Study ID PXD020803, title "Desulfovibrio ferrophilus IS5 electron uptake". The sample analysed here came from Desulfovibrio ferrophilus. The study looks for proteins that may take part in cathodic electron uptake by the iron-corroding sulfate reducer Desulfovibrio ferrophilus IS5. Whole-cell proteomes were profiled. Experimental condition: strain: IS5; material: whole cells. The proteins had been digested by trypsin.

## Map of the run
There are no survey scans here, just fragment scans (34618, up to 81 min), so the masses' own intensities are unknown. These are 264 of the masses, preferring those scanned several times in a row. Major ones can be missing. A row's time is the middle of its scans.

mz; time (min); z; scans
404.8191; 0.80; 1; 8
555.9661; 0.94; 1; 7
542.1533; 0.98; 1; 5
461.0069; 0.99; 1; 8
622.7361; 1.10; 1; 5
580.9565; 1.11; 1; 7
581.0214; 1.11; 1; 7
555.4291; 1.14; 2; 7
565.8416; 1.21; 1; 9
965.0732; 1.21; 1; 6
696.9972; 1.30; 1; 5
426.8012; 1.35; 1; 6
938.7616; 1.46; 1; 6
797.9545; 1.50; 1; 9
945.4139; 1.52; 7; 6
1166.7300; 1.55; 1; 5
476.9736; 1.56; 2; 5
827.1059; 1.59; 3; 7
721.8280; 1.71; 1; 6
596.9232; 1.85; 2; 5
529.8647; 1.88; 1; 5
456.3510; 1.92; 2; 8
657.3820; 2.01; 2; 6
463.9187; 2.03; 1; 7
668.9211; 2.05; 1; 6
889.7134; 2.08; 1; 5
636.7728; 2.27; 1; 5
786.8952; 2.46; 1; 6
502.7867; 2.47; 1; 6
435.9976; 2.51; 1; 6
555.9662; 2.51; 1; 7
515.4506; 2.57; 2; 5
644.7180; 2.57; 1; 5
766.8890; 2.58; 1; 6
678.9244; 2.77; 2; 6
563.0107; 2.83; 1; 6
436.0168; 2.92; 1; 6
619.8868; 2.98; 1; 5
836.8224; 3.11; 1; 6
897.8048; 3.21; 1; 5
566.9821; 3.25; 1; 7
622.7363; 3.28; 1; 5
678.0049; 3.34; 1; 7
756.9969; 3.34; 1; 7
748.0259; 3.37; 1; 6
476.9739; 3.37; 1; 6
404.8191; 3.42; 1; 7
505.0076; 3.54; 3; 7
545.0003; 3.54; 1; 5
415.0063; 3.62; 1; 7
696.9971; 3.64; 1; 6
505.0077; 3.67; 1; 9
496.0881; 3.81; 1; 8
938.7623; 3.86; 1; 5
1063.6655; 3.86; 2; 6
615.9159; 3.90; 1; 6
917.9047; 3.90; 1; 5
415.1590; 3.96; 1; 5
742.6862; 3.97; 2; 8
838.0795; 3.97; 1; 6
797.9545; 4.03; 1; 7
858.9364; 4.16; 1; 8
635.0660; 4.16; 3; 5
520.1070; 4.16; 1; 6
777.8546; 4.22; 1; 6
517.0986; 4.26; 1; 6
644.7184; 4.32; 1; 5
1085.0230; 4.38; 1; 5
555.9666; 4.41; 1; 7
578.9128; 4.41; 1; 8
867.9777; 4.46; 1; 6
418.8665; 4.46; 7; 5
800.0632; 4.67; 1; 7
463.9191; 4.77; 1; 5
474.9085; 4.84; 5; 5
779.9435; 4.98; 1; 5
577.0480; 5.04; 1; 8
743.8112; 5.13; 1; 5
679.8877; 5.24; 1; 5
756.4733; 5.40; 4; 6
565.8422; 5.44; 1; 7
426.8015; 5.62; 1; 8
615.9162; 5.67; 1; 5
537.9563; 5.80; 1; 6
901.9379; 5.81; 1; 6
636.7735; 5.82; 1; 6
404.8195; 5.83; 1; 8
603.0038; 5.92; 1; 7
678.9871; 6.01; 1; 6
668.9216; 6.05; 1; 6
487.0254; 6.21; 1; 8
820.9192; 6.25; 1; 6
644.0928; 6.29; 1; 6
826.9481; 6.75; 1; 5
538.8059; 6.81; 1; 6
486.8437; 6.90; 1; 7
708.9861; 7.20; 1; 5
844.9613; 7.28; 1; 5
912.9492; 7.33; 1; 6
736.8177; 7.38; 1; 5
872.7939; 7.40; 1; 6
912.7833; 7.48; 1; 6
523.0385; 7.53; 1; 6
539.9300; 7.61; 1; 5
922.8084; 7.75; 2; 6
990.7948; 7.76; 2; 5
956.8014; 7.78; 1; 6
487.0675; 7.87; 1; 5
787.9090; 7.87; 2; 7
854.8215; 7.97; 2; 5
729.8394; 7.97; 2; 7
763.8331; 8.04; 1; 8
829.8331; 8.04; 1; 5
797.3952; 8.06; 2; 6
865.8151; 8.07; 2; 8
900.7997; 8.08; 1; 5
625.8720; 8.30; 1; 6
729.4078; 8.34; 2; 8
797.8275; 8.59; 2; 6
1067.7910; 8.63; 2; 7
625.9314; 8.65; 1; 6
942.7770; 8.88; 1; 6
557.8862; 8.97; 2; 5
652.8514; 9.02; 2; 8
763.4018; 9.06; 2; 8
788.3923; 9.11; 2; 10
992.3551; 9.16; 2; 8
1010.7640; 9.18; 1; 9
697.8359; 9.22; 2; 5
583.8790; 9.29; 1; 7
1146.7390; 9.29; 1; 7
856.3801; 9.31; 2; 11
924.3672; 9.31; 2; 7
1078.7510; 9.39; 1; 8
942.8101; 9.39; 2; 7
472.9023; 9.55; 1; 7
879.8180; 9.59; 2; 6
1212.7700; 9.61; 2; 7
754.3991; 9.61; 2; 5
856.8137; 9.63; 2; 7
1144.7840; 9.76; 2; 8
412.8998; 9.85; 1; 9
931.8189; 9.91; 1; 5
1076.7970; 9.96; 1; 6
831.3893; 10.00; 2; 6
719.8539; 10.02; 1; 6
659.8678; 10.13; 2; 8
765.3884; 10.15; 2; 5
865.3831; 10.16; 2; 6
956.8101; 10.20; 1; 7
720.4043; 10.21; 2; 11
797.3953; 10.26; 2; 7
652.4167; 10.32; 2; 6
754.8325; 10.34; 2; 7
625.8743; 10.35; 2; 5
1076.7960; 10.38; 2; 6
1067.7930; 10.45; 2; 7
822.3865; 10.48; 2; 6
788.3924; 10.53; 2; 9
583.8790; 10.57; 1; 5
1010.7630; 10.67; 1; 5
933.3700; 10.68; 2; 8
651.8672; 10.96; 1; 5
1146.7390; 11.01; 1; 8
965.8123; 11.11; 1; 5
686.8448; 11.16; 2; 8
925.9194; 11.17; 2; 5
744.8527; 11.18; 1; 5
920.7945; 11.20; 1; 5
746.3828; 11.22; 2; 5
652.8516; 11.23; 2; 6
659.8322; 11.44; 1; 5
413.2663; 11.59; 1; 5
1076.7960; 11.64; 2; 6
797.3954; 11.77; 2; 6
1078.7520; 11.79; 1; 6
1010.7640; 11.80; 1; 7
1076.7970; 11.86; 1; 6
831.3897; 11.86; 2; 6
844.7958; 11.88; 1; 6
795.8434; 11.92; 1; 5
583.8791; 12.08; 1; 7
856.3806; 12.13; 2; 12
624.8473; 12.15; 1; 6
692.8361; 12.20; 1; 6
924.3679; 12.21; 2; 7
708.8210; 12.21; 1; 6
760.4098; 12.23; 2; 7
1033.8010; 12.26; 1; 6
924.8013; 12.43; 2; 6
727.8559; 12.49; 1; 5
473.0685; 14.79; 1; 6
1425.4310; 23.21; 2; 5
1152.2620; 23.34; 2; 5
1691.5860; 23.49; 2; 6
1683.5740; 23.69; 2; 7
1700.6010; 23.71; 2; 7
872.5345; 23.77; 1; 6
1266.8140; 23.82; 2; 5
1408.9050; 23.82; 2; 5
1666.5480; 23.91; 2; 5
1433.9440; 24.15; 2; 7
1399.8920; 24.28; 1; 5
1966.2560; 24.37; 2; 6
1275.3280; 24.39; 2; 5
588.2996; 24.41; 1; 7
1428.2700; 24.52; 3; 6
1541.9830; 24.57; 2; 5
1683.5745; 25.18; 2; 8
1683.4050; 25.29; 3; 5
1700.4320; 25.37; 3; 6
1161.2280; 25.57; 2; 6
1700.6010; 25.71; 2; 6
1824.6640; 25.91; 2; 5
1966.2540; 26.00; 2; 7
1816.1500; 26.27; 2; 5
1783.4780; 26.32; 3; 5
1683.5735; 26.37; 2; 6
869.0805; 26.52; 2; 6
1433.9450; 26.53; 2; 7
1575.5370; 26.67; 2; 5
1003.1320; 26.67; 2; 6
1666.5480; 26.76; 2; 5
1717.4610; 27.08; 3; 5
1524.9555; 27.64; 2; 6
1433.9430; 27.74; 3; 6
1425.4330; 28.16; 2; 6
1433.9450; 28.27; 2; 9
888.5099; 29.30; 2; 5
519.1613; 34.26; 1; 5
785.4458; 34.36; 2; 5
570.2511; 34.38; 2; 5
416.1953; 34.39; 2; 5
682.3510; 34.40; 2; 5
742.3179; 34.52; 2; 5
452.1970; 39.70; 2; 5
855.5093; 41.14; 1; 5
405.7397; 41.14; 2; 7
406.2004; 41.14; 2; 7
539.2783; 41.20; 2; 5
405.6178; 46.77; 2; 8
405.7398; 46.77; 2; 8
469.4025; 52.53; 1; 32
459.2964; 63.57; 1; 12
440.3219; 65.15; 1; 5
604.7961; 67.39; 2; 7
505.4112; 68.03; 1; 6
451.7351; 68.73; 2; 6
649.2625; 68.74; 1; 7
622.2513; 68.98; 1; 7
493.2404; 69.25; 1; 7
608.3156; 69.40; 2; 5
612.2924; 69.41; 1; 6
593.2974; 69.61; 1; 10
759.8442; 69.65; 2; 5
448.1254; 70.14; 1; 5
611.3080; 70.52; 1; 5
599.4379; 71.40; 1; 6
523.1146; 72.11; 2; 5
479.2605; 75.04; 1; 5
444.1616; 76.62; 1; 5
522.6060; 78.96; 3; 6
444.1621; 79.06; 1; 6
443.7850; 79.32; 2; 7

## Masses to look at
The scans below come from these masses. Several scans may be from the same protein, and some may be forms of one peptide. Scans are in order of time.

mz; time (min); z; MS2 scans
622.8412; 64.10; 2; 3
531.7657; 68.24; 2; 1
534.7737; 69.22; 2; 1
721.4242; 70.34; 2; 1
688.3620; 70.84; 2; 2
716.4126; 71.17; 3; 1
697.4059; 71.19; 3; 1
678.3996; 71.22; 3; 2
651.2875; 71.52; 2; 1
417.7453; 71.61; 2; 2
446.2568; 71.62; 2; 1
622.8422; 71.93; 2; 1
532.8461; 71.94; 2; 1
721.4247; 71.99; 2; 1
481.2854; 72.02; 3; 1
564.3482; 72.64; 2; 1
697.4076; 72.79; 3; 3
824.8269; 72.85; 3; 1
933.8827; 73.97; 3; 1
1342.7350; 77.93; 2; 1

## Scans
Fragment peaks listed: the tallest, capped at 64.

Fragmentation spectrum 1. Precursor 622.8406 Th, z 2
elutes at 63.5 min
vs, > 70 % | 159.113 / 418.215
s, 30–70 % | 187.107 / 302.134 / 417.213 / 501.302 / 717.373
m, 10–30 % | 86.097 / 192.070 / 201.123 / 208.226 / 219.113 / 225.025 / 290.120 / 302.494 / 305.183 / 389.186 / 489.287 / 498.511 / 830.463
Explained peaks: 305.183 -> y3 +TGK | 501.302 -> y5 +PV | 717.373 -> y7 +TD | 830.463 -> y8 +I | 187.107 -> b2 +SV | 302.134 -> b3 +D | 159.113 -> a2 | 201.123 -> internal VT | 86.097 -> immonium L/I
Putative IDs:
1. SVDIITDPVTGK - 99%
Source protein: DNA-directed RNA polymerase subunit beta' (rpoC, A0A2Z6AV82)

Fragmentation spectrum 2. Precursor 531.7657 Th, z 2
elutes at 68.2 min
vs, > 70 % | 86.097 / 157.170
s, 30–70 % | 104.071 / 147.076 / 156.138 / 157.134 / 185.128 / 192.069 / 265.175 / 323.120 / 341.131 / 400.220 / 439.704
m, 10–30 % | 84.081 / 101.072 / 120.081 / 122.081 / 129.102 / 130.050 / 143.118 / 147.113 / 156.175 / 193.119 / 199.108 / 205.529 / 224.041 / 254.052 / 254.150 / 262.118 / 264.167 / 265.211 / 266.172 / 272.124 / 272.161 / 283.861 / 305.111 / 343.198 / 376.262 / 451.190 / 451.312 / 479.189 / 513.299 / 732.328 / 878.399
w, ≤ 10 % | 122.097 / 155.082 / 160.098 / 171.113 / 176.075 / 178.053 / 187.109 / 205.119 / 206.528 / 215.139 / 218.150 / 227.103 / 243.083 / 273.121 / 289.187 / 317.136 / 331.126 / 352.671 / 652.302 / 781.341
Explained peaks: 147.076 -> y1 +Q | 400.220 -> y4 +PGV | 652.302 -> y6 +DH | 781.341 -> y7 +E | 878.399 -> y8 +P | 439.704 -> y8++ | 185.128 -> b2 +IA | 130.050 -> y1-NH3 | 157.134 -> a2 | 254.150 -> internal PGV | 479.189 -> internal PEDH | 86.097 -> immonium L/I | 101.072 -> immonium Q
Putative IDs:
1. IAPEDHPGVQ - 99%
Source protein: sulfate adenylyltransferase (DFE_2054, A0A2Z6B005)

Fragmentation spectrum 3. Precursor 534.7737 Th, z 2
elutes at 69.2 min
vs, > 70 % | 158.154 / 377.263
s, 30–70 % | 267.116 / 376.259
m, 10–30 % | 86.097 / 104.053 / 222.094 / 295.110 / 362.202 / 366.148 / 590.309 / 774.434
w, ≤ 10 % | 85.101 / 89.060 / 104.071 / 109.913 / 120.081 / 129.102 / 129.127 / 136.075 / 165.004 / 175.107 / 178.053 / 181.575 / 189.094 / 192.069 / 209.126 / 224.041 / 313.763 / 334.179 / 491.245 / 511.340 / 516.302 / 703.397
Explained peaks: 362.202 -> y4 | 491.245 -> y5 +E | 590.309 -> y6 +V | 703.397 -> y7 +I | 774.434 -> y8 +A | 295.110 -> b2 +MY | 366.148 -> b3 +A | 129.102 -> y1-H2O | 267.116 -> a2 | 86.097 -> immonium L/I | 104.053 -> immonium M | 136.075 -> immonium Y
Putative IDs:
1. MYAIVETGGK - 99%
Source protein: Large ribosomal subunit protein bL21 (rplU, A0A2Z6B3G8)

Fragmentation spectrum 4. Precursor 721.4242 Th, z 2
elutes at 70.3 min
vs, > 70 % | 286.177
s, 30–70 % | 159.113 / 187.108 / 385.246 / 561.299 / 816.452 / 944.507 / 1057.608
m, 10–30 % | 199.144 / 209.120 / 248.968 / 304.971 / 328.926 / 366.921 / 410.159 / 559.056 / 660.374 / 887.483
Explained peaks: 561.299 -> y6 | 660.374 -> y7 +V | 816.452 -> y9 +GV | 887.483 -> y10 +A | 944.507 -> y11 +G | 1057.608 -> y12 +L | 187.108 -> b2 +SV | 286.177 -> b3 +V | 385.246 -> b4 +V | 159.113 -> a2 | 199.144 -> internal VV
Putative IDs:
1. SVVVLGAGVVGTNAAK - 99%
Source protein: Alanine dehydrogenase (DFE_2699, A0A2Z6B1S4)

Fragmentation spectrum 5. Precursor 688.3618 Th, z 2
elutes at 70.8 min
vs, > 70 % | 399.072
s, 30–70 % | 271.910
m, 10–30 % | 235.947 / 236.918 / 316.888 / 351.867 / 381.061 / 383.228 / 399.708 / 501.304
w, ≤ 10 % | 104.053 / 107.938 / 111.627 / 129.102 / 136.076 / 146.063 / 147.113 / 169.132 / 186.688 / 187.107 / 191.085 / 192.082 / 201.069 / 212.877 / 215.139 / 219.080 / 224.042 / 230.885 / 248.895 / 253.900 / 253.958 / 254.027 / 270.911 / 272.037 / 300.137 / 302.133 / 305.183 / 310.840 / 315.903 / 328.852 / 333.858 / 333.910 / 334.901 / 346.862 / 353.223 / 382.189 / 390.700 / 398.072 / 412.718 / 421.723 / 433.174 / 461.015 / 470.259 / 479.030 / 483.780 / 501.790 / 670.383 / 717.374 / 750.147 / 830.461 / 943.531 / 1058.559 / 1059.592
Against scan 1, this peptide measures about 131.04 Da heavier. Recurring here: that scan's y3, y5, y7 and y8. Moved by the same mass: scan 1's b3 to 433.174 (b4 here).
Explained peaks: 147.113 -> y1 +K | 305.183 -> y3 +TG | 501.304 -> y5 +PV | 717.374 -> y7 +TD | 830.461 -> y8 +I | 943.531 -> y9 +I | 1058.559 -> y10 +D | 219.080 -> b2 +MS | 433.174 -> b4 +VD | 129.102 -> y1-H2O | 187.107 -> y2-NH3 | 201.069 -> b2-H2O | 300.137 -> b3-H2O | 191.085 -> a2 | 104.053 -> immonium M
Putative IDs:
1. MSVDIITDPVTGK - 90%
Source protein: DNA-directed RNA polymerase subunit beta' (rpoC, A0A2Z6AV82)

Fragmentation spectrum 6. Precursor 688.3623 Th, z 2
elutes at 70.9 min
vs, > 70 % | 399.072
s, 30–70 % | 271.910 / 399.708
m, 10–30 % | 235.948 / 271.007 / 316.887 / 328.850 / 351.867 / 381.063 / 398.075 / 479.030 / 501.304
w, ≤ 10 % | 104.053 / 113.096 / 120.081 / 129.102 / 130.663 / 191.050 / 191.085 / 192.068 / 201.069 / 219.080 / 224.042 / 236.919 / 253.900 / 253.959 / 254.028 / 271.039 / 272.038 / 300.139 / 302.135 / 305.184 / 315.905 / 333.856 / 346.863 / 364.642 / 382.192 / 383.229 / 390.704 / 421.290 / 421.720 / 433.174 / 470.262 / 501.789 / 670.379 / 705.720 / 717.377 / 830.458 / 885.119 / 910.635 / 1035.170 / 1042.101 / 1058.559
Same precursor as scan 5 and at about the same time. The peaks in common include scan 5's b2, b4, y3, y5, y7, y8 and y10.
Explained peaks: 305.184 -> y3 +TGK | 501.304 -> y5 +PV | 717.377 -> y7 +TD | 830.458 -> y8 +I | 1058.559 -> y10 +DI | 219.080 -> b2 +MS | 433.174 -> b4 +VD | 129.102 -> y1-H2O | 201.069 -> b2-H2O | 300.139 -> b3-H2O | 191.085 -> a2 | 104.053 -> immonium M
Putative IDs:
1. MSVDIITDPVTGK - 90%
Source protein: DNA-directed RNA polymerase subunit beta' (rpoC, A0A2Z6AV82)

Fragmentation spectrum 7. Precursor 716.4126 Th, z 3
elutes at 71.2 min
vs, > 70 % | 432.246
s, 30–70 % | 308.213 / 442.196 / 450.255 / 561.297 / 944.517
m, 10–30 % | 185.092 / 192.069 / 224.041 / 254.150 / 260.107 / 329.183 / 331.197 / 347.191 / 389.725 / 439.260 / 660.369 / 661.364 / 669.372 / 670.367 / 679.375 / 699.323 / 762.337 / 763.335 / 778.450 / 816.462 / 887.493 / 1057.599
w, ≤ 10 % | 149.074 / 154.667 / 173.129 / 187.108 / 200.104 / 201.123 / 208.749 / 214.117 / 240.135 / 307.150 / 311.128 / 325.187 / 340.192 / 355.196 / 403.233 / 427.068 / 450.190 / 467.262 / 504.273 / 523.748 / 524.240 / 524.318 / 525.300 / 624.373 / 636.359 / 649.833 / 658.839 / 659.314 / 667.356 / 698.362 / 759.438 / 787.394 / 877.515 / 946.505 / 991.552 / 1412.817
Against scan 4, the neutral mass is about 705.38 Da heavier. The peaks in common include that scan's y6, y7, y9, y10, y11 and y12. Shifted by that mass: scan 4's b3 to 991.552 (b12 here).
Explained peaks: 403.233 -> y4 | 504.273 -> y5 +T | 561.297 -> y6 +G | 660.369 -> y7 +V | 759.438 -> y8 +V | 816.462 -> y9 +G | 887.493 -> y10 +A | 944.517 -> y11 +G | 1057.599 -> y12 +L | 214.117 -> b3 +GGV | 467.262 -> b6 +PGV | 991.552 -> b12 | 201.123 -> y2-NH3 | 240.135 -> internal APA | 254.150 -> internal GVP | 325.187 -> internal PGVA | 355.196 -> internal PASV
Putative IDs:
1. GGVPGVAPASVVVLGAGVVGTNAAK - 99%
Source protein: Alanine dehydrogenase (DFE_2699, A0A2Z6B1S4)

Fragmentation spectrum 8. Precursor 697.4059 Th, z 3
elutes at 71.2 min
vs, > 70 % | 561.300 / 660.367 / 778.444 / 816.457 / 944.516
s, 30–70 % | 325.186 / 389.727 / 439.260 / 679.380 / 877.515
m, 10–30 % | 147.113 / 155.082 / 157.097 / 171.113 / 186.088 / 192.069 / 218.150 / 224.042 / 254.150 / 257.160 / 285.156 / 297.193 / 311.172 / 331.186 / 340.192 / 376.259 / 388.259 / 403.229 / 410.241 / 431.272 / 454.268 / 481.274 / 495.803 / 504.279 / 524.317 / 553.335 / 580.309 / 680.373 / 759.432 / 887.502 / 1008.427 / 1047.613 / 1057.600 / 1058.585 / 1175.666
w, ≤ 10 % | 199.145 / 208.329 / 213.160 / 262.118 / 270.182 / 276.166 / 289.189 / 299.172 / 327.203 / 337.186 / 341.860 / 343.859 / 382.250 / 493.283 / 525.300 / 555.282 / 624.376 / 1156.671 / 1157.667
Relative to scan 7, the neutral mass is about 57.02 Da lighter. The peaks in common include scan 7's y5, y6, y7, y8, y9, y10, y11 and y12. Moved by the same mass: scan 7's b3 to 157.097 (b2 here), b6 to 410.241 (b5 here).
Explained peaks: 147.113 -> y1 +K | 218.150 -> y2 +A | 289.189 -> y3 +A | 403.229 -> y4 +N | 504.279 -> y5 +T | 561.300 -> y6 +G | 660.367 -> y7 +V | 759.432 -> y8 +V | 816.457 -> y9 +G | 887.502 -> y10 +A | 944.516 -> y11 +G | 1057.600 -> y12 +L | 1156.671 -> y13 +V | 157.097 -> b2 +GV | 254.150 -> b3 +P | 311.172 -> b4 +G | 410.241 -> b5 +V | 481.274 -> b6 +A | 155.082 -> internal PG | 171.113 -> internal VA | 186.088 -> internal NA | 199.145 -> internal VV | 213.160 -> internal VL | 270.182 -> internal VLG | 285.156 -> internal GAGV | 299.172 -> internal LGAG | 325.186 -> internal PGVA | 327.203 -> internal AGVV | 454.268 -> internal PASVV | 553.335 -> internal PASVVV | 1157.667 -> y13 iso1
Putative IDs:
1. GVPGVAPASVVVLGAGVVGTNAAK - 99%
Source protein: Alanine dehydrogenase (DFE_2699, A0A2Z6B1S4)

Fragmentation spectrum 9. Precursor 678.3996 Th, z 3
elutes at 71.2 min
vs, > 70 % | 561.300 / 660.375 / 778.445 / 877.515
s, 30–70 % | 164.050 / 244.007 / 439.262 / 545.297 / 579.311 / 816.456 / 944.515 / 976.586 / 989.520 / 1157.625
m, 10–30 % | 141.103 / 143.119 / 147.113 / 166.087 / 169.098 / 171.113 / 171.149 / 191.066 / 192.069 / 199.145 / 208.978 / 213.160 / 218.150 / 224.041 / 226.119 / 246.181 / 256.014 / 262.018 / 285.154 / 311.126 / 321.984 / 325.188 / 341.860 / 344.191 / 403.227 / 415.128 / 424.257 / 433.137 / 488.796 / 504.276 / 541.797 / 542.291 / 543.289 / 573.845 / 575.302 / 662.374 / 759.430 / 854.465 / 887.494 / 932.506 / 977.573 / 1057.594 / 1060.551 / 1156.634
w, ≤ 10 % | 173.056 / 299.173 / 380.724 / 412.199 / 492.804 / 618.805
Compared with scan 8, this peptide measures about 57.02 Da lighter. The peaks in common include scan 8's y5, y6, y7, y8, y9, y10, y11 and y12. Shifted by that mass: that scan's b6 to 424.257 (b5 here).
Explained peaks: 147.113 -> y1 +K | 218.150 -> y2 +A | 403.227 -> y4 +NA | 504.276 -> y5 +T | 561.300 -> y6 +G | 660.375 -> y7 +V | 759.430 -> y8 +V | 816.456 -> y9 +G | 887.494 -> y10 +A | 944.515 -> y11 +G | 1057.594 -> y12 +L | 424.257 -> b5 | 778.445 -> b9 | 877.515 -> b10 +V | 976.586 -> b11 +V | 543.289 -> y6-H2O | 141.103 -> internal AP-CO | 143.119 -> internal VA-CO | 169.098 -> internal AP | 171.113 -> internal VA | 171.149 -> internal VV-CO | 199.145 -> internal VV | 213.160 -> internal VL | 285.154 -> internal GAGV | 299.173 -> internal LGAG | 325.188 -> internal PGVA
Putative IDs:
1. VPGVAPASVVVLGAGVVGTNAAK - 98%
Source protein: Alanine dehydrogenase (DFE_2699, A0A2Z6B1S4)

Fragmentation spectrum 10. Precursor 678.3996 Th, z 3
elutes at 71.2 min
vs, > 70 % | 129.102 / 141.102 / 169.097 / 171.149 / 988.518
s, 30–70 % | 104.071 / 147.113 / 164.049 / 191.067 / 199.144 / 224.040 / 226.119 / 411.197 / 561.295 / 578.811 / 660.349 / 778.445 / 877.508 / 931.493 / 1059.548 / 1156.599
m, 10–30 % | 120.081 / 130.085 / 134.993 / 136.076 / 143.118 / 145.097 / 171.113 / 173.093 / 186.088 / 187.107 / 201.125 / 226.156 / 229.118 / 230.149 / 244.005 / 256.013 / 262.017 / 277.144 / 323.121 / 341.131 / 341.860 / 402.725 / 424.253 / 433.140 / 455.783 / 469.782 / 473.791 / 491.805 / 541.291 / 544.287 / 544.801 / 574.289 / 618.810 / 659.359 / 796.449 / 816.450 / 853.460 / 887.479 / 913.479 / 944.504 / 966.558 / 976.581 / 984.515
Same precursor as scan 9 and at about the same time. Recurring here: scan 9's b9, b10, b11, y1, y6, y9, y10 and y11.
Explained peaks: 147.113 -> y1 +K | 145.097 -> y3++ +AA | 561.295 -> y6 +GTN | 816.450 -> y9 +GVV | 887.479 -> y10 +A | 944.504 -> y11 +G | 424.253 -> b5 | 778.445 -> b9 | 877.508 -> b10 +V | 976.581 -> b11 +V | 129.102 -> y1-H2O | 130.085 -> y1-NH3 | 201.125 -> y2-NH3 | 796.449 -> y18-H2O++ | 226.156 -> a3
Putative IDs:
1. VPGVAPASVVVLGAGVVGTNAAK - 90%
Source protein: Alanine dehydrogenase (DFE_2699, A0A2Z6B1S4)

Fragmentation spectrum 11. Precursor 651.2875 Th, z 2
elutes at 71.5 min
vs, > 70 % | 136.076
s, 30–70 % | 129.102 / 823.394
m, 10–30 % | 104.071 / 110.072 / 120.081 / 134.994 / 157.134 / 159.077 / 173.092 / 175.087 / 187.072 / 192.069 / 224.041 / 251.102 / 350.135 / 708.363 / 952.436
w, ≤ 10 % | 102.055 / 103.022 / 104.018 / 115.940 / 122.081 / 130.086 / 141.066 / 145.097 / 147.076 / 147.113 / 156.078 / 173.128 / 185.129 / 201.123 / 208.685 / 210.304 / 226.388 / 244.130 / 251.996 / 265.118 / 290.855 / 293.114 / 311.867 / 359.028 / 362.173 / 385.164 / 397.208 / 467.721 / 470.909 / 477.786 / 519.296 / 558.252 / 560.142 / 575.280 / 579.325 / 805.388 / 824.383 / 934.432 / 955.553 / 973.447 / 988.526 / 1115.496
Explained peaks: 147.113 -> y1 +K | 579.325 -> y4 +FRE | 708.363 -> y5 +E | 823.394 -> y6 +D | 952.436 -> y7 +E | 1115.496 -> y8 +Y | 558.252 -> y8++ | 187.072 -> b2 +AD | 350.135 -> b3 +Y | 129.102 -> y1-H2O | 130.086 -> y1-NH3 | 805.388 -> y6-H2O | 934.432 -> y7-H2O | 467.721 -> y7-H2O++ | 159.077 -> a2 | 265.118 -> internal YE-CO | 293.114 -> internal YE | 102.055 -> immonium E | 120.081 -> immonium F | 136.076 -> immonium Y
Putative IDs:
1. ADYEDEFREK - 99%
Source protein: Nitrate reductase subunit gamma (DFE_2310, A0A2Z6B0V6)

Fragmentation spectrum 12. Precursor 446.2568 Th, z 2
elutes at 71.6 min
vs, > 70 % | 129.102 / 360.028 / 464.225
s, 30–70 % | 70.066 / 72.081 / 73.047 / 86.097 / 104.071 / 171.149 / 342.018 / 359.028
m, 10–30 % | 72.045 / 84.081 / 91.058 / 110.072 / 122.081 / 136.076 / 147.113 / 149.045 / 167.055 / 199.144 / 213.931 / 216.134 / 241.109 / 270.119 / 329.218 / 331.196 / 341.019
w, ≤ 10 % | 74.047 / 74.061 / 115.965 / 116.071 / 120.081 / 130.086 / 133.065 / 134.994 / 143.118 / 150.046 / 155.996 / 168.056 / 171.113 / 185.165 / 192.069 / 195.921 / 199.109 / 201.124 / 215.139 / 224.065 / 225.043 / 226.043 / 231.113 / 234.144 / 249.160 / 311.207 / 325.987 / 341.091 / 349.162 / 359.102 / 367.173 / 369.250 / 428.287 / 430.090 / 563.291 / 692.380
Explained peaks: 270.119 -> y3 +HGG | 367.173 -> y4 +P | 464.225 -> y5 +P | 563.291 -> y6 +V | 216.134 -> b2 +SK | 329.218 -> b3 +L | 428.287 -> b4 +V | 349.162 -> y4-H2O | 199.109 -> b2-NH3 | 311.207 -> b3-H2O | 70.066 -> immonium P | 72.081 -> immonium V | 84.081 -> immonium K-NH3 | 86.097 -> immonium L/I | 110.072 -> immonium H
Putative IDs:
1. SKLVPPHGG - 99%
Source protein: sulfate adenylyltransferase (DFE_2054, A0A2Z6B005)

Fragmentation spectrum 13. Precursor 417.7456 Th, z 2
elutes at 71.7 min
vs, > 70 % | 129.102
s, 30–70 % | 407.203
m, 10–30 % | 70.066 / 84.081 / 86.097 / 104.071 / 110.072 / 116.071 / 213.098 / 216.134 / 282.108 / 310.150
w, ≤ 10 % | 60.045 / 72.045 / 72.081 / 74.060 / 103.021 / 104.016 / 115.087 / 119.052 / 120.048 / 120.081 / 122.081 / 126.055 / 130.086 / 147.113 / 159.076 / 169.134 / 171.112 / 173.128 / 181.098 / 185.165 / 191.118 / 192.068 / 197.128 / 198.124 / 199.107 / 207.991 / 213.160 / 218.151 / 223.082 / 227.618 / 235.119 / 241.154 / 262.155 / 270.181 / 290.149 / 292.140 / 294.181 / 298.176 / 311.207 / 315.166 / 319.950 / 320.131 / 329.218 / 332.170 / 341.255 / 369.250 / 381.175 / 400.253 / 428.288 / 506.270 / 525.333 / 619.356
Relative to scan 12, this peptide measures about 57.02 Da lighter. Recurring here: scan 12's b2, b3 and b4. Moved by the same mass: that scan's y3 to 213.098 (y2 here), y4 to 310.150 (y3 here), y5 to 407.203 (y4 here), y6 to 506.270 (y5 here).
Explained peaks: 213.098 -> y2 +HG | 310.150 -> y3 +P | 407.203 -> y4 +P | 506.270 -> y5 +V | 619.356 -> y6 +L | 216.134 -> b2 +SK | 329.218 -> b3 +L | 428.288 -> b4 +V | 292.140 -> y3-H2O | 198.124 -> b2-H2O | 199.107 -> b2-NH3 | 311.207 -> b3-H2O | 60.045 -> a1 | 169.134 -> internal VP-CO | 185.165 -> internal LV-CO | 197.128 -> internal VP | 213.160 -> internal LV | 235.119 -> internal PH | 294.181 -> internal VPP | 332.170 -> internal PPH | 341.255 -> internal KLV | 70.066 -> immonium P | 72.081 -> immonium V | 84.081 -> immonium K-NH3 | 86.097 -> immonium L/I | 110.072 -> immonium H
Putative IDs:
1. SKLVPPHG - 99%
Source protein: sulfate adenylyltransferase (DFE_2054, A0A2Z6B005)

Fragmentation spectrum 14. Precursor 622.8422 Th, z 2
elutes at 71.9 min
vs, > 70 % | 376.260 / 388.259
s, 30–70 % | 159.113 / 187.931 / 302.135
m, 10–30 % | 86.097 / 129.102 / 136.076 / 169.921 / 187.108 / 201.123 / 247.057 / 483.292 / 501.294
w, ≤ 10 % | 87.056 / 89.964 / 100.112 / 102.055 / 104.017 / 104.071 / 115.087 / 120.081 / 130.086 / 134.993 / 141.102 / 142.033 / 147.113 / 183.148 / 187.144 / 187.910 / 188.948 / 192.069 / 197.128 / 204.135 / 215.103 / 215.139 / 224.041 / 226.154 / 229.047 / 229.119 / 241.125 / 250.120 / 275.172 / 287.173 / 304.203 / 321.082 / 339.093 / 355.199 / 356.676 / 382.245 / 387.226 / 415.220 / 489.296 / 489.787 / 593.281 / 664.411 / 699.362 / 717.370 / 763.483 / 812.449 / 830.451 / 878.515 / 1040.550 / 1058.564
The same precursor as scan 1, but 8 min later. The peaks in common include scan 1's b2, b3, y5, y7 and y8.
Explained peaks: 147.113 -> y1 +K | 204.135 -> y2 +G | 501.294 -> y5 +PVT | 717.370 -> y7 +TD | 830.451 -> y8 +I | 1058.564 -> y10 +DI | 187.108 -> b2 +SV | 302.135 -> b3 +D | 415.220 -> b4 +I | 129.102 -> y1-H2O | 130.086 -> y1-NH3 | 287.173 -> y3-H2O | 387.226 -> y4-NH3 | 483.292 -> y5-H2O | 699.362 -> y7-H2O | 812.449 -> y8-H2O | 1040.550 -> y10-H2O | 159.113 -> a2 | 355.199 -> internal PVTG | 86.097 -> immonium L/I
Putative IDs:
1. SVDIITDPVTGK - 99%
Source protein: DNA-directed RNA polymerase subunit beta' (rpoC, A0A2Z6AV82)

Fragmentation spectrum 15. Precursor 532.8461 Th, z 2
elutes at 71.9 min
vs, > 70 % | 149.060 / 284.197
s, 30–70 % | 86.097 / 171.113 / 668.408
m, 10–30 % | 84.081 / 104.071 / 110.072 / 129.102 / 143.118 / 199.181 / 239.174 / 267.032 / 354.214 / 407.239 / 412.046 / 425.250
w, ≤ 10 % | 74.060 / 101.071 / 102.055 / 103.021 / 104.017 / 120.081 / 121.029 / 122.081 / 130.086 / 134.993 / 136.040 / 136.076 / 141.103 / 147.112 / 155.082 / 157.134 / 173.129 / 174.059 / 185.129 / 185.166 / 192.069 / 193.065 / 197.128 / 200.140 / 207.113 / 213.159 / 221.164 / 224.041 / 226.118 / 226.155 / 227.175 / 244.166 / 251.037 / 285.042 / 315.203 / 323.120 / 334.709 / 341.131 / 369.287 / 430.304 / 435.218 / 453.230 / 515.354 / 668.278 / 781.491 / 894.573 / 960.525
Explained peaks: 147.112 -> y1 +K | 244.166 -> y2 +P | 315.203 -> y3 +A | 668.408 -> y7 | 334.709 -> y7++ | 781.491 -> y8 +I | 894.573 -> y9 +L | 171.113 -> b2 +AV | 284.197 -> b3 +L | 129.102 -> y1-H2O | 130.086 -> y1-NH3 | 226.155 -> y2-H2O | 143.118 -> a2 | 226.118 -> internal PGA | 354.214 -> internal PGAK | 425.250 -> internal PGAKA | 84.081 -> immonium K-NH3 | 86.097 -> immonium L/I
Putative IDs:
1. AVLIPGAKAPK - 99%
Source protein: Alanine dehydrogenase (DFE_2699, A0A2Z6B1S4)

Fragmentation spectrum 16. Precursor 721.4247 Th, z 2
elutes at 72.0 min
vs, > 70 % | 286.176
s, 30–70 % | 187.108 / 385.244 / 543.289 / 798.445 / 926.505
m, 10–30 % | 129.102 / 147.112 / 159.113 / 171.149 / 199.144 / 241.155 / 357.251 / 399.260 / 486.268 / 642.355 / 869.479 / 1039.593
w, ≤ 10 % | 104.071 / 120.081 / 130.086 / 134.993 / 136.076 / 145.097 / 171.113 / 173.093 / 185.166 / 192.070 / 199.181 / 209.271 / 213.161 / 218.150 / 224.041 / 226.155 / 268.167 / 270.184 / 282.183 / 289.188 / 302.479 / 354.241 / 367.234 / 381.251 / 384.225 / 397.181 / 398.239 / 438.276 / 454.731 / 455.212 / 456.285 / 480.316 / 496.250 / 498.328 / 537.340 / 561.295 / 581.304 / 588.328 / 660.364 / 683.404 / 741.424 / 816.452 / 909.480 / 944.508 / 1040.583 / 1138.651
Same precursor as scan 4, but 2 min later. The peaks in common include scan 4's b2, b3, b4, y6, y7, y9 and y11.
Explained peaks: 147.112 -> y1 +K | 218.150 -> y2 +A | 289.188 -> y3 +A | 561.295 -> y6 +GTN | 660.364 -> y7 +V | 816.452 -> y9 +GV | 944.508 -> y11 +GA | 187.108 -> b2 +SV | 286.176 -> b3 +V | 385.244 -> b4 +V | 498.328 -> b5 +L | 683.404 -> b8 +GAG | 129.102 -> y1-H2O | 130.086 -> y1-NH3 | 486.268 -> y5-H2O | 543.289 -> y6-H2O | 642.355 -> y7-H2O | 741.424 -> y8-H2O | 798.445 -> y9-H2O | 869.479 -> y10-H2O | 926.505 -> y11-H2O | 1039.593 -> y12-H2O | 1040.583 -> y12-NH3 | 1138.651 -> y13-H2O | 268.167 -> b3-H2O | 367.234 -> b4-H2O | 480.316 -> b5-H2O | 537.340 -> b6-H2O | 159.113 -> a2 | 357.251 -> a4 | 171.113 -> internal LG | 171.149 -> internal VV-CO | 185.166 -> internal VL-CO | 199.144 -> internal VV | 213.161 -> internal VL
Putative IDs:
1. SVVVLGAGVVGTNAAK - 99%
Source protein: Alanine dehydrogenase (DFE_2699, A0A2Z6B1S4)

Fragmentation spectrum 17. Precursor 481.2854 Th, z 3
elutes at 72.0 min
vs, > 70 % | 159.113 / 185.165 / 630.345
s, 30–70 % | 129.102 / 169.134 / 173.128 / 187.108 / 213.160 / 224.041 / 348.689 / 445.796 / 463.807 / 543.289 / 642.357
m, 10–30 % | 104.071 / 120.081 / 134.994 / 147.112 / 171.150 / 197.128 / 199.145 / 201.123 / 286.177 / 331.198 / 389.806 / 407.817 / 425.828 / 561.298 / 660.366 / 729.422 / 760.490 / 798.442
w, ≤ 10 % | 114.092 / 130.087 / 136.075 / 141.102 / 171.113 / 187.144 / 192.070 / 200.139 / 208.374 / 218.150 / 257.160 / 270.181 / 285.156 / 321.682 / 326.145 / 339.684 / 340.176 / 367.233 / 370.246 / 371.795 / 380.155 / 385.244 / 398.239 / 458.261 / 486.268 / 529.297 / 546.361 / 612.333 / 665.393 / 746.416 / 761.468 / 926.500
Same neutral mass as scan 16, in a different charge state and at about the same time. Shared peaks include that scan's b2, b3, b4, y1, y2, y6 and y7.
Explained peaks: 147.112 -> y1 +K | 218.150 -> y2 +A | 561.298 -> y6 | 660.366 -> y7 +V | 529.297 -> y12++ | 187.108 -> b2 +SV | 286.177 -> b3 +V | 385.244 -> b4 +V | 129.102 -> y1-H2O | 130.087 -> y1-NH3 | 200.139 -> y2-H2O | 201.123 -> y2-NH3 | 486.268 -> y5-H2O | 543.289 -> y6-H2O | 642.357 -> y7-H2O | 321.682 -> y7-H2O++ | 798.442 -> y9-H2O | 926.500 -> y11-H2O | 367.233 -> b4-H2O | 665.393 -> b8-H2O | 159.113 -> a2 | 270.181 -> internal VLG | 285.156 -> internal GAGV
Putative IDs:
1. SVVVLGAGVVGTNAAK - 90%
Source protein: Alanine dehydrogenase (DFE_2699, A0A2Z6B1S4)

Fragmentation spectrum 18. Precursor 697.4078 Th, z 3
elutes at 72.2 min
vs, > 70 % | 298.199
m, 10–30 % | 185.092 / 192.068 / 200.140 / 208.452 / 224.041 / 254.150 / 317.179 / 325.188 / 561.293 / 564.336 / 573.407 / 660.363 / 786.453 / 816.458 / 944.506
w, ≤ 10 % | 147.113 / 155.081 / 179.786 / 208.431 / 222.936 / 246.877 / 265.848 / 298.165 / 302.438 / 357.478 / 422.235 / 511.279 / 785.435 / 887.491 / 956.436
Same precursor as scan 8. The peaks in common include scan 8's b3, y1, y6, y7, y9, y10 and y11.
Explained peaks: 147.113 -> y1 +K | 561.293 -> y6 | 660.363 -> y7 +V | 816.458 -> y9 +GV | 887.491 -> y10 +A | 944.506 -> y11 +G | 254.150 -> b3 +GVP | 200.140 -> y2-H2O | 325.188 -> internal PGVA | 422.235 -> internal PGVAP
Putative IDs:
1. GVPGVAPASVVVLGAGVVGTNAAK - 90%
Source protein: Alanine dehydrogenase (DFE_2699, A0A2Z6B1S4)

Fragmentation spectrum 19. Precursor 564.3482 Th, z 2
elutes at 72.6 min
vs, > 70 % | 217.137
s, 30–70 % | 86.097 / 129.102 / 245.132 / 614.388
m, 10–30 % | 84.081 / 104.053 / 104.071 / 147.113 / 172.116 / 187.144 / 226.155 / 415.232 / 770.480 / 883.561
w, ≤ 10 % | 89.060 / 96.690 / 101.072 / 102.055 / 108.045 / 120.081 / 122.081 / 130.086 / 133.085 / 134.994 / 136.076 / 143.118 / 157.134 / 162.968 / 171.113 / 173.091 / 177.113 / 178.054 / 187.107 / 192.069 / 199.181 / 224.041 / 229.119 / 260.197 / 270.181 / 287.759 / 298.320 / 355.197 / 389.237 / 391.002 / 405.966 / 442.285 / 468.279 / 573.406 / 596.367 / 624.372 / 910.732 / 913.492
Explained peaks: 147.113 -> y1 +K | 260.197 -> y2 +I | 389.237 -> y3 +E | 614.388 -> y5 +PK | 770.480 -> y7 +GV | 883.561 -> y8 +I | 442.285 -> y8++ | 245.132 -> b2 +MI | 129.102 -> y1-H2O | 130.086 -> y1-NH3 | 217.137 -> a2 | 143.118 -> internal IG-CO | 171.113 -> internal IG | 226.155 -> internal PK | 270.181 -> internal IGV | 355.197 -> internal PKE | 468.279 -> internal PKEI | 84.081 -> immonium K-NH3 | 86.097 -> immonium L/I | 102.055 -> immonium E | 104.053 -> immonium M
Putative IDs:
1. MIIGVPKEIK - 99%
Source protein: Alanine dehydrogenase (DFE_2699, A0A2Z6B1S4)

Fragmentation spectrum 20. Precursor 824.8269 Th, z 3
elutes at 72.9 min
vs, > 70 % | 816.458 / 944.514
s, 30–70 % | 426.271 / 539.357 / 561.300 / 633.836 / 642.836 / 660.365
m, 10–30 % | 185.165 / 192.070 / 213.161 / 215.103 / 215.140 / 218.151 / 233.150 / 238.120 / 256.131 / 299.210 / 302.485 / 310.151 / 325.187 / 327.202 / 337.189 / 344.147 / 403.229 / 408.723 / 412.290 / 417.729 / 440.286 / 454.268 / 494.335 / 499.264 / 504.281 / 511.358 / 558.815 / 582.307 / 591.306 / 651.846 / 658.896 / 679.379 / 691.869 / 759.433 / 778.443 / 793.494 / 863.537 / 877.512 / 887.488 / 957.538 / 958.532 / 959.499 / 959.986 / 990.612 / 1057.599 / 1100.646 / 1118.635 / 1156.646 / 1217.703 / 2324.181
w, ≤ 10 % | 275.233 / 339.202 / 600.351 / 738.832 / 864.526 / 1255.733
Against scan 7, this peptide measures about 325.24 Da heavier. The peaks in common include scan 7's y5, y6, y7, y8, y9, y10, y11 and y12. Shifted by that mass: that scan's b3 to 539.357 (b6 here).
Explained peaks: 218.151 -> y2 +AK | 403.229 -> y4 +NA | 504.281 -> y5 +T | 561.300 -> y6 +G | 660.365 -> y7 +V | 759.433 -> y8 +V | 816.458 -> y9 +G | 887.488 -> y10 +A | 944.514 -> y11 +G | 1057.599 -> y12 +L | 1156.646 -> y13 +V | 1255.733 -> y14 +V | 213.161 -> b2 +VL | 440.286 -> b5 +LGG | 539.357 -> b6 +V | 863.537 -> b10 | 1118.635 -> b13 +PAS | 1217.703 -> b14 +V | 1100.646 -> b13-H2O | 185.165 -> a2 | 412.290 -> a5 | 511.358 -> a6 | 238.120 -> internal PAS-H2O | 256.131 -> internal PAS | 325.187 -> internal PGVA | 327.202 -> internal LGGV | 339.202 -> internal VAPA | 454.268 -> internal PASVV
Putative IDs:
1. VLLGGVPGVAPASVVVLGAGVVGTNAAK - 99%
Source protein: Alanine dehydrogenase (DFE_2699, A0A2Z6B1S4)

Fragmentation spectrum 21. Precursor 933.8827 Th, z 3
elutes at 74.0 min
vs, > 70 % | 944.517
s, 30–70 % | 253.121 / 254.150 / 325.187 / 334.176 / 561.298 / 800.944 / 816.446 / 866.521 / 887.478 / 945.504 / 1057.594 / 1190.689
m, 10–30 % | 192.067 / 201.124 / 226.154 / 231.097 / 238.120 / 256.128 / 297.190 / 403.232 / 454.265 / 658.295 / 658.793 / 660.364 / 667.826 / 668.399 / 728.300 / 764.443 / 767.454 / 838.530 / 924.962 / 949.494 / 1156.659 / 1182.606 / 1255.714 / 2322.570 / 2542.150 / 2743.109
Against scan 20, the neutral mass is about 327.17 Da heavier. Recurring here: that scan's y6, y7, y9, y10, y11, y12, y13 and y14. Shifted by that mass: that scan's b5 to 767.454 (b9 here), b6 to 866.521 (b10 here), b10 to 1190.689 (b14 here).
Explained peaks: 403.232 -> y4 | 561.298 -> y6 +GT | 660.364 -> y7 +V | 816.446 -> y9 +GV | 887.478 -> y10 +A | 944.517 -> y11 +G | 1057.594 -> y12 +L | 1156.659 -> y13 +V | 1255.714 -> y14 +V | 767.454 -> b9 | 866.521 -> b10 +V | 1190.689 -> b14 | 201.124 -> y2-NH3 | 764.443 -> b18-NH3++ | 238.120 -> internal PAS-H2O | 254.150 -> internal GVP | 256.128 -> internal PAS | 325.187 -> internal PGVA | 454.265 -> internal PASVV
Putative IDs:
1. GGRGVLLGGVPGVAPASVVVLGAGVVGTNAAK - 90%
Source protein: Alanine dehydrogenase (DFE_2699, A0A2Z6B1S4)

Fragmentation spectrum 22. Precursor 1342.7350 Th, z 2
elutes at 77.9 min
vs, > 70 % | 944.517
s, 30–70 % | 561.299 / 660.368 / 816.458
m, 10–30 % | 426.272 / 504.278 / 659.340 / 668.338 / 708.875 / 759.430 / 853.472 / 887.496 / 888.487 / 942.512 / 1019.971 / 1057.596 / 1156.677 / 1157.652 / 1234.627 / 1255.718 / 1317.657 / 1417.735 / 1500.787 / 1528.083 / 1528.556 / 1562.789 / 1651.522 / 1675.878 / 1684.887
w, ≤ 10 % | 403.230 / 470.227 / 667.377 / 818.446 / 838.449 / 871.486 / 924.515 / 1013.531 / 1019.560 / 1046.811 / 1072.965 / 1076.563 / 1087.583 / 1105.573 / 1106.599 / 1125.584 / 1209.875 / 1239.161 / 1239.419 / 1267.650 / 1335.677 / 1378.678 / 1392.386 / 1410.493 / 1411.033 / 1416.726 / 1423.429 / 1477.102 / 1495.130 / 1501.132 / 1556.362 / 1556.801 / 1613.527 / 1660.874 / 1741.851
Explained peaks: 426.272 -> b5 | 871.486 -> b10 | 942.512 -> b11 +A | 1105.573 -> b12 +Y | 1234.627 -> b13 +E | 1335.677 -> b14 +T | 1562.789 -> b16 +VQ | 1675.878 -> b17 +L | 667.377 -> b8-H2O | 853.472 -> b10-H2O | 924.515 -> b11-H2O | 1087.583 -> b12-H2O | 1317.657 -> b14-H2O | 1416.726 -> b15-H2O | 1417.735 -> b15-H2O iso1
Putative IDs:
1. ALLGAGTTSVAYETVQLPDGSLPLLTP - 90%
Source protein: Alanine dehydrogenase (DFE_2699, A0A2Z6B1S4)

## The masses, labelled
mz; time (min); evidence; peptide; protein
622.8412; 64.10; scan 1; SVDIITDPVTGK; rpoC
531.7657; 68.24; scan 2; IAPEDHPGVQ; sulfate adenylyltransferase (A0A2Z6B005)
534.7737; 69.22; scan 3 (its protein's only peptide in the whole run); MYAIVETGGK; rplU (rests on one peptide)
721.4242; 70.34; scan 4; SVVVLGAGVVGTNAAK; Alanine dehydrogenase (A0A2Z6B1S4)
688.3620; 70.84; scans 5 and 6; MSVDIITDPVTGK; rpoC
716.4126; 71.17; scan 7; GGVPGVAPASVVVLGAGVVGTNAAK; Alanine dehydrogenase (A0A2Z6B1S4)
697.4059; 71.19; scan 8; GVPGVAPASVVVLGAGVVGTNAAK; Alanine dehydrogenase (A0A2Z6B1S4)
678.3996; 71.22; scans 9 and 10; VPGVAPASVVVLGAGVVGTNAAK; Alanine dehydrogenase (A0A2Z6B1S4)
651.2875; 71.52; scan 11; ADYEDEFREK; Nitrate reductase subunit gamma (A0A2Z6B0V6)
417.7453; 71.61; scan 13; SKLVPPHG; sulfate adenylyltransferase (A0A2Z6B005)
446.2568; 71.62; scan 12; SKLVPPHGG; sulfate adenylyltransferase (A0A2Z6B005)
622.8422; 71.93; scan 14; SVDIITDPVTGK; rpoC
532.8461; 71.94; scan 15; AVLIPGAKAPK; Alanine dehydrogenase (A0A2Z6B1S4)
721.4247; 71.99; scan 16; SVVVLGAGVVGTNAAK; Alanine dehydrogenase (A0A2Z6B1S4)
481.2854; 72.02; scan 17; SVVVLGAGVVGTNAAK; Alanine dehydrogenase (A0A2Z6B1S4)
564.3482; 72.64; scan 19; MIIGVPKEIK; Alanine dehydrogenase (A0A2Z6B1S4)
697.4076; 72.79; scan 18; GVPGVAPASVVVLGAGVVGTNAAK; Alanine dehydrogenase (A0A2Z6B1S4)
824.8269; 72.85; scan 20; VLLGGVPGVAPASVVVLGAGVVGTNAAK; Alanine dehydrogenase (A0A2Z6B1S4)
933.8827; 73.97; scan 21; GGRGVLLGGVPGVAPASVVVLGAGVVGTNAAK; Alanine dehydrogenase (A0A2Z6B1S4)
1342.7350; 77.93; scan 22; ALLGAGTTSVAYETVQLPDGSLPLLTP; Alanine dehydrogenase (A0A2Z6B1S4)

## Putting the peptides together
- Scans 1, 5, 6 and 14: 2 peptides of DNA-directed RNA polymerase subunit beta' (rpoC, A0A2Z6AV82). These scans cover residues 670-682 of its 1365 residues.
- Scans 2, 12 and 13: 3 peptides of sulfate adenylyltransferase (DFE_2054, A0A2Z6B005). These scans cover residues 2-10 and 147-156 of its 421 residues.
- Scans 4, 7, 8, 9, 10, 15, 16, 17, 18, 19, 20, 21 and 22: 9 peptides of Alanine dehydrogenase (DFE_2699, A0A2Z6B1S4). These scans cover residues 1-10, 104-130, 152-183 and 236-246 of its 367 residues.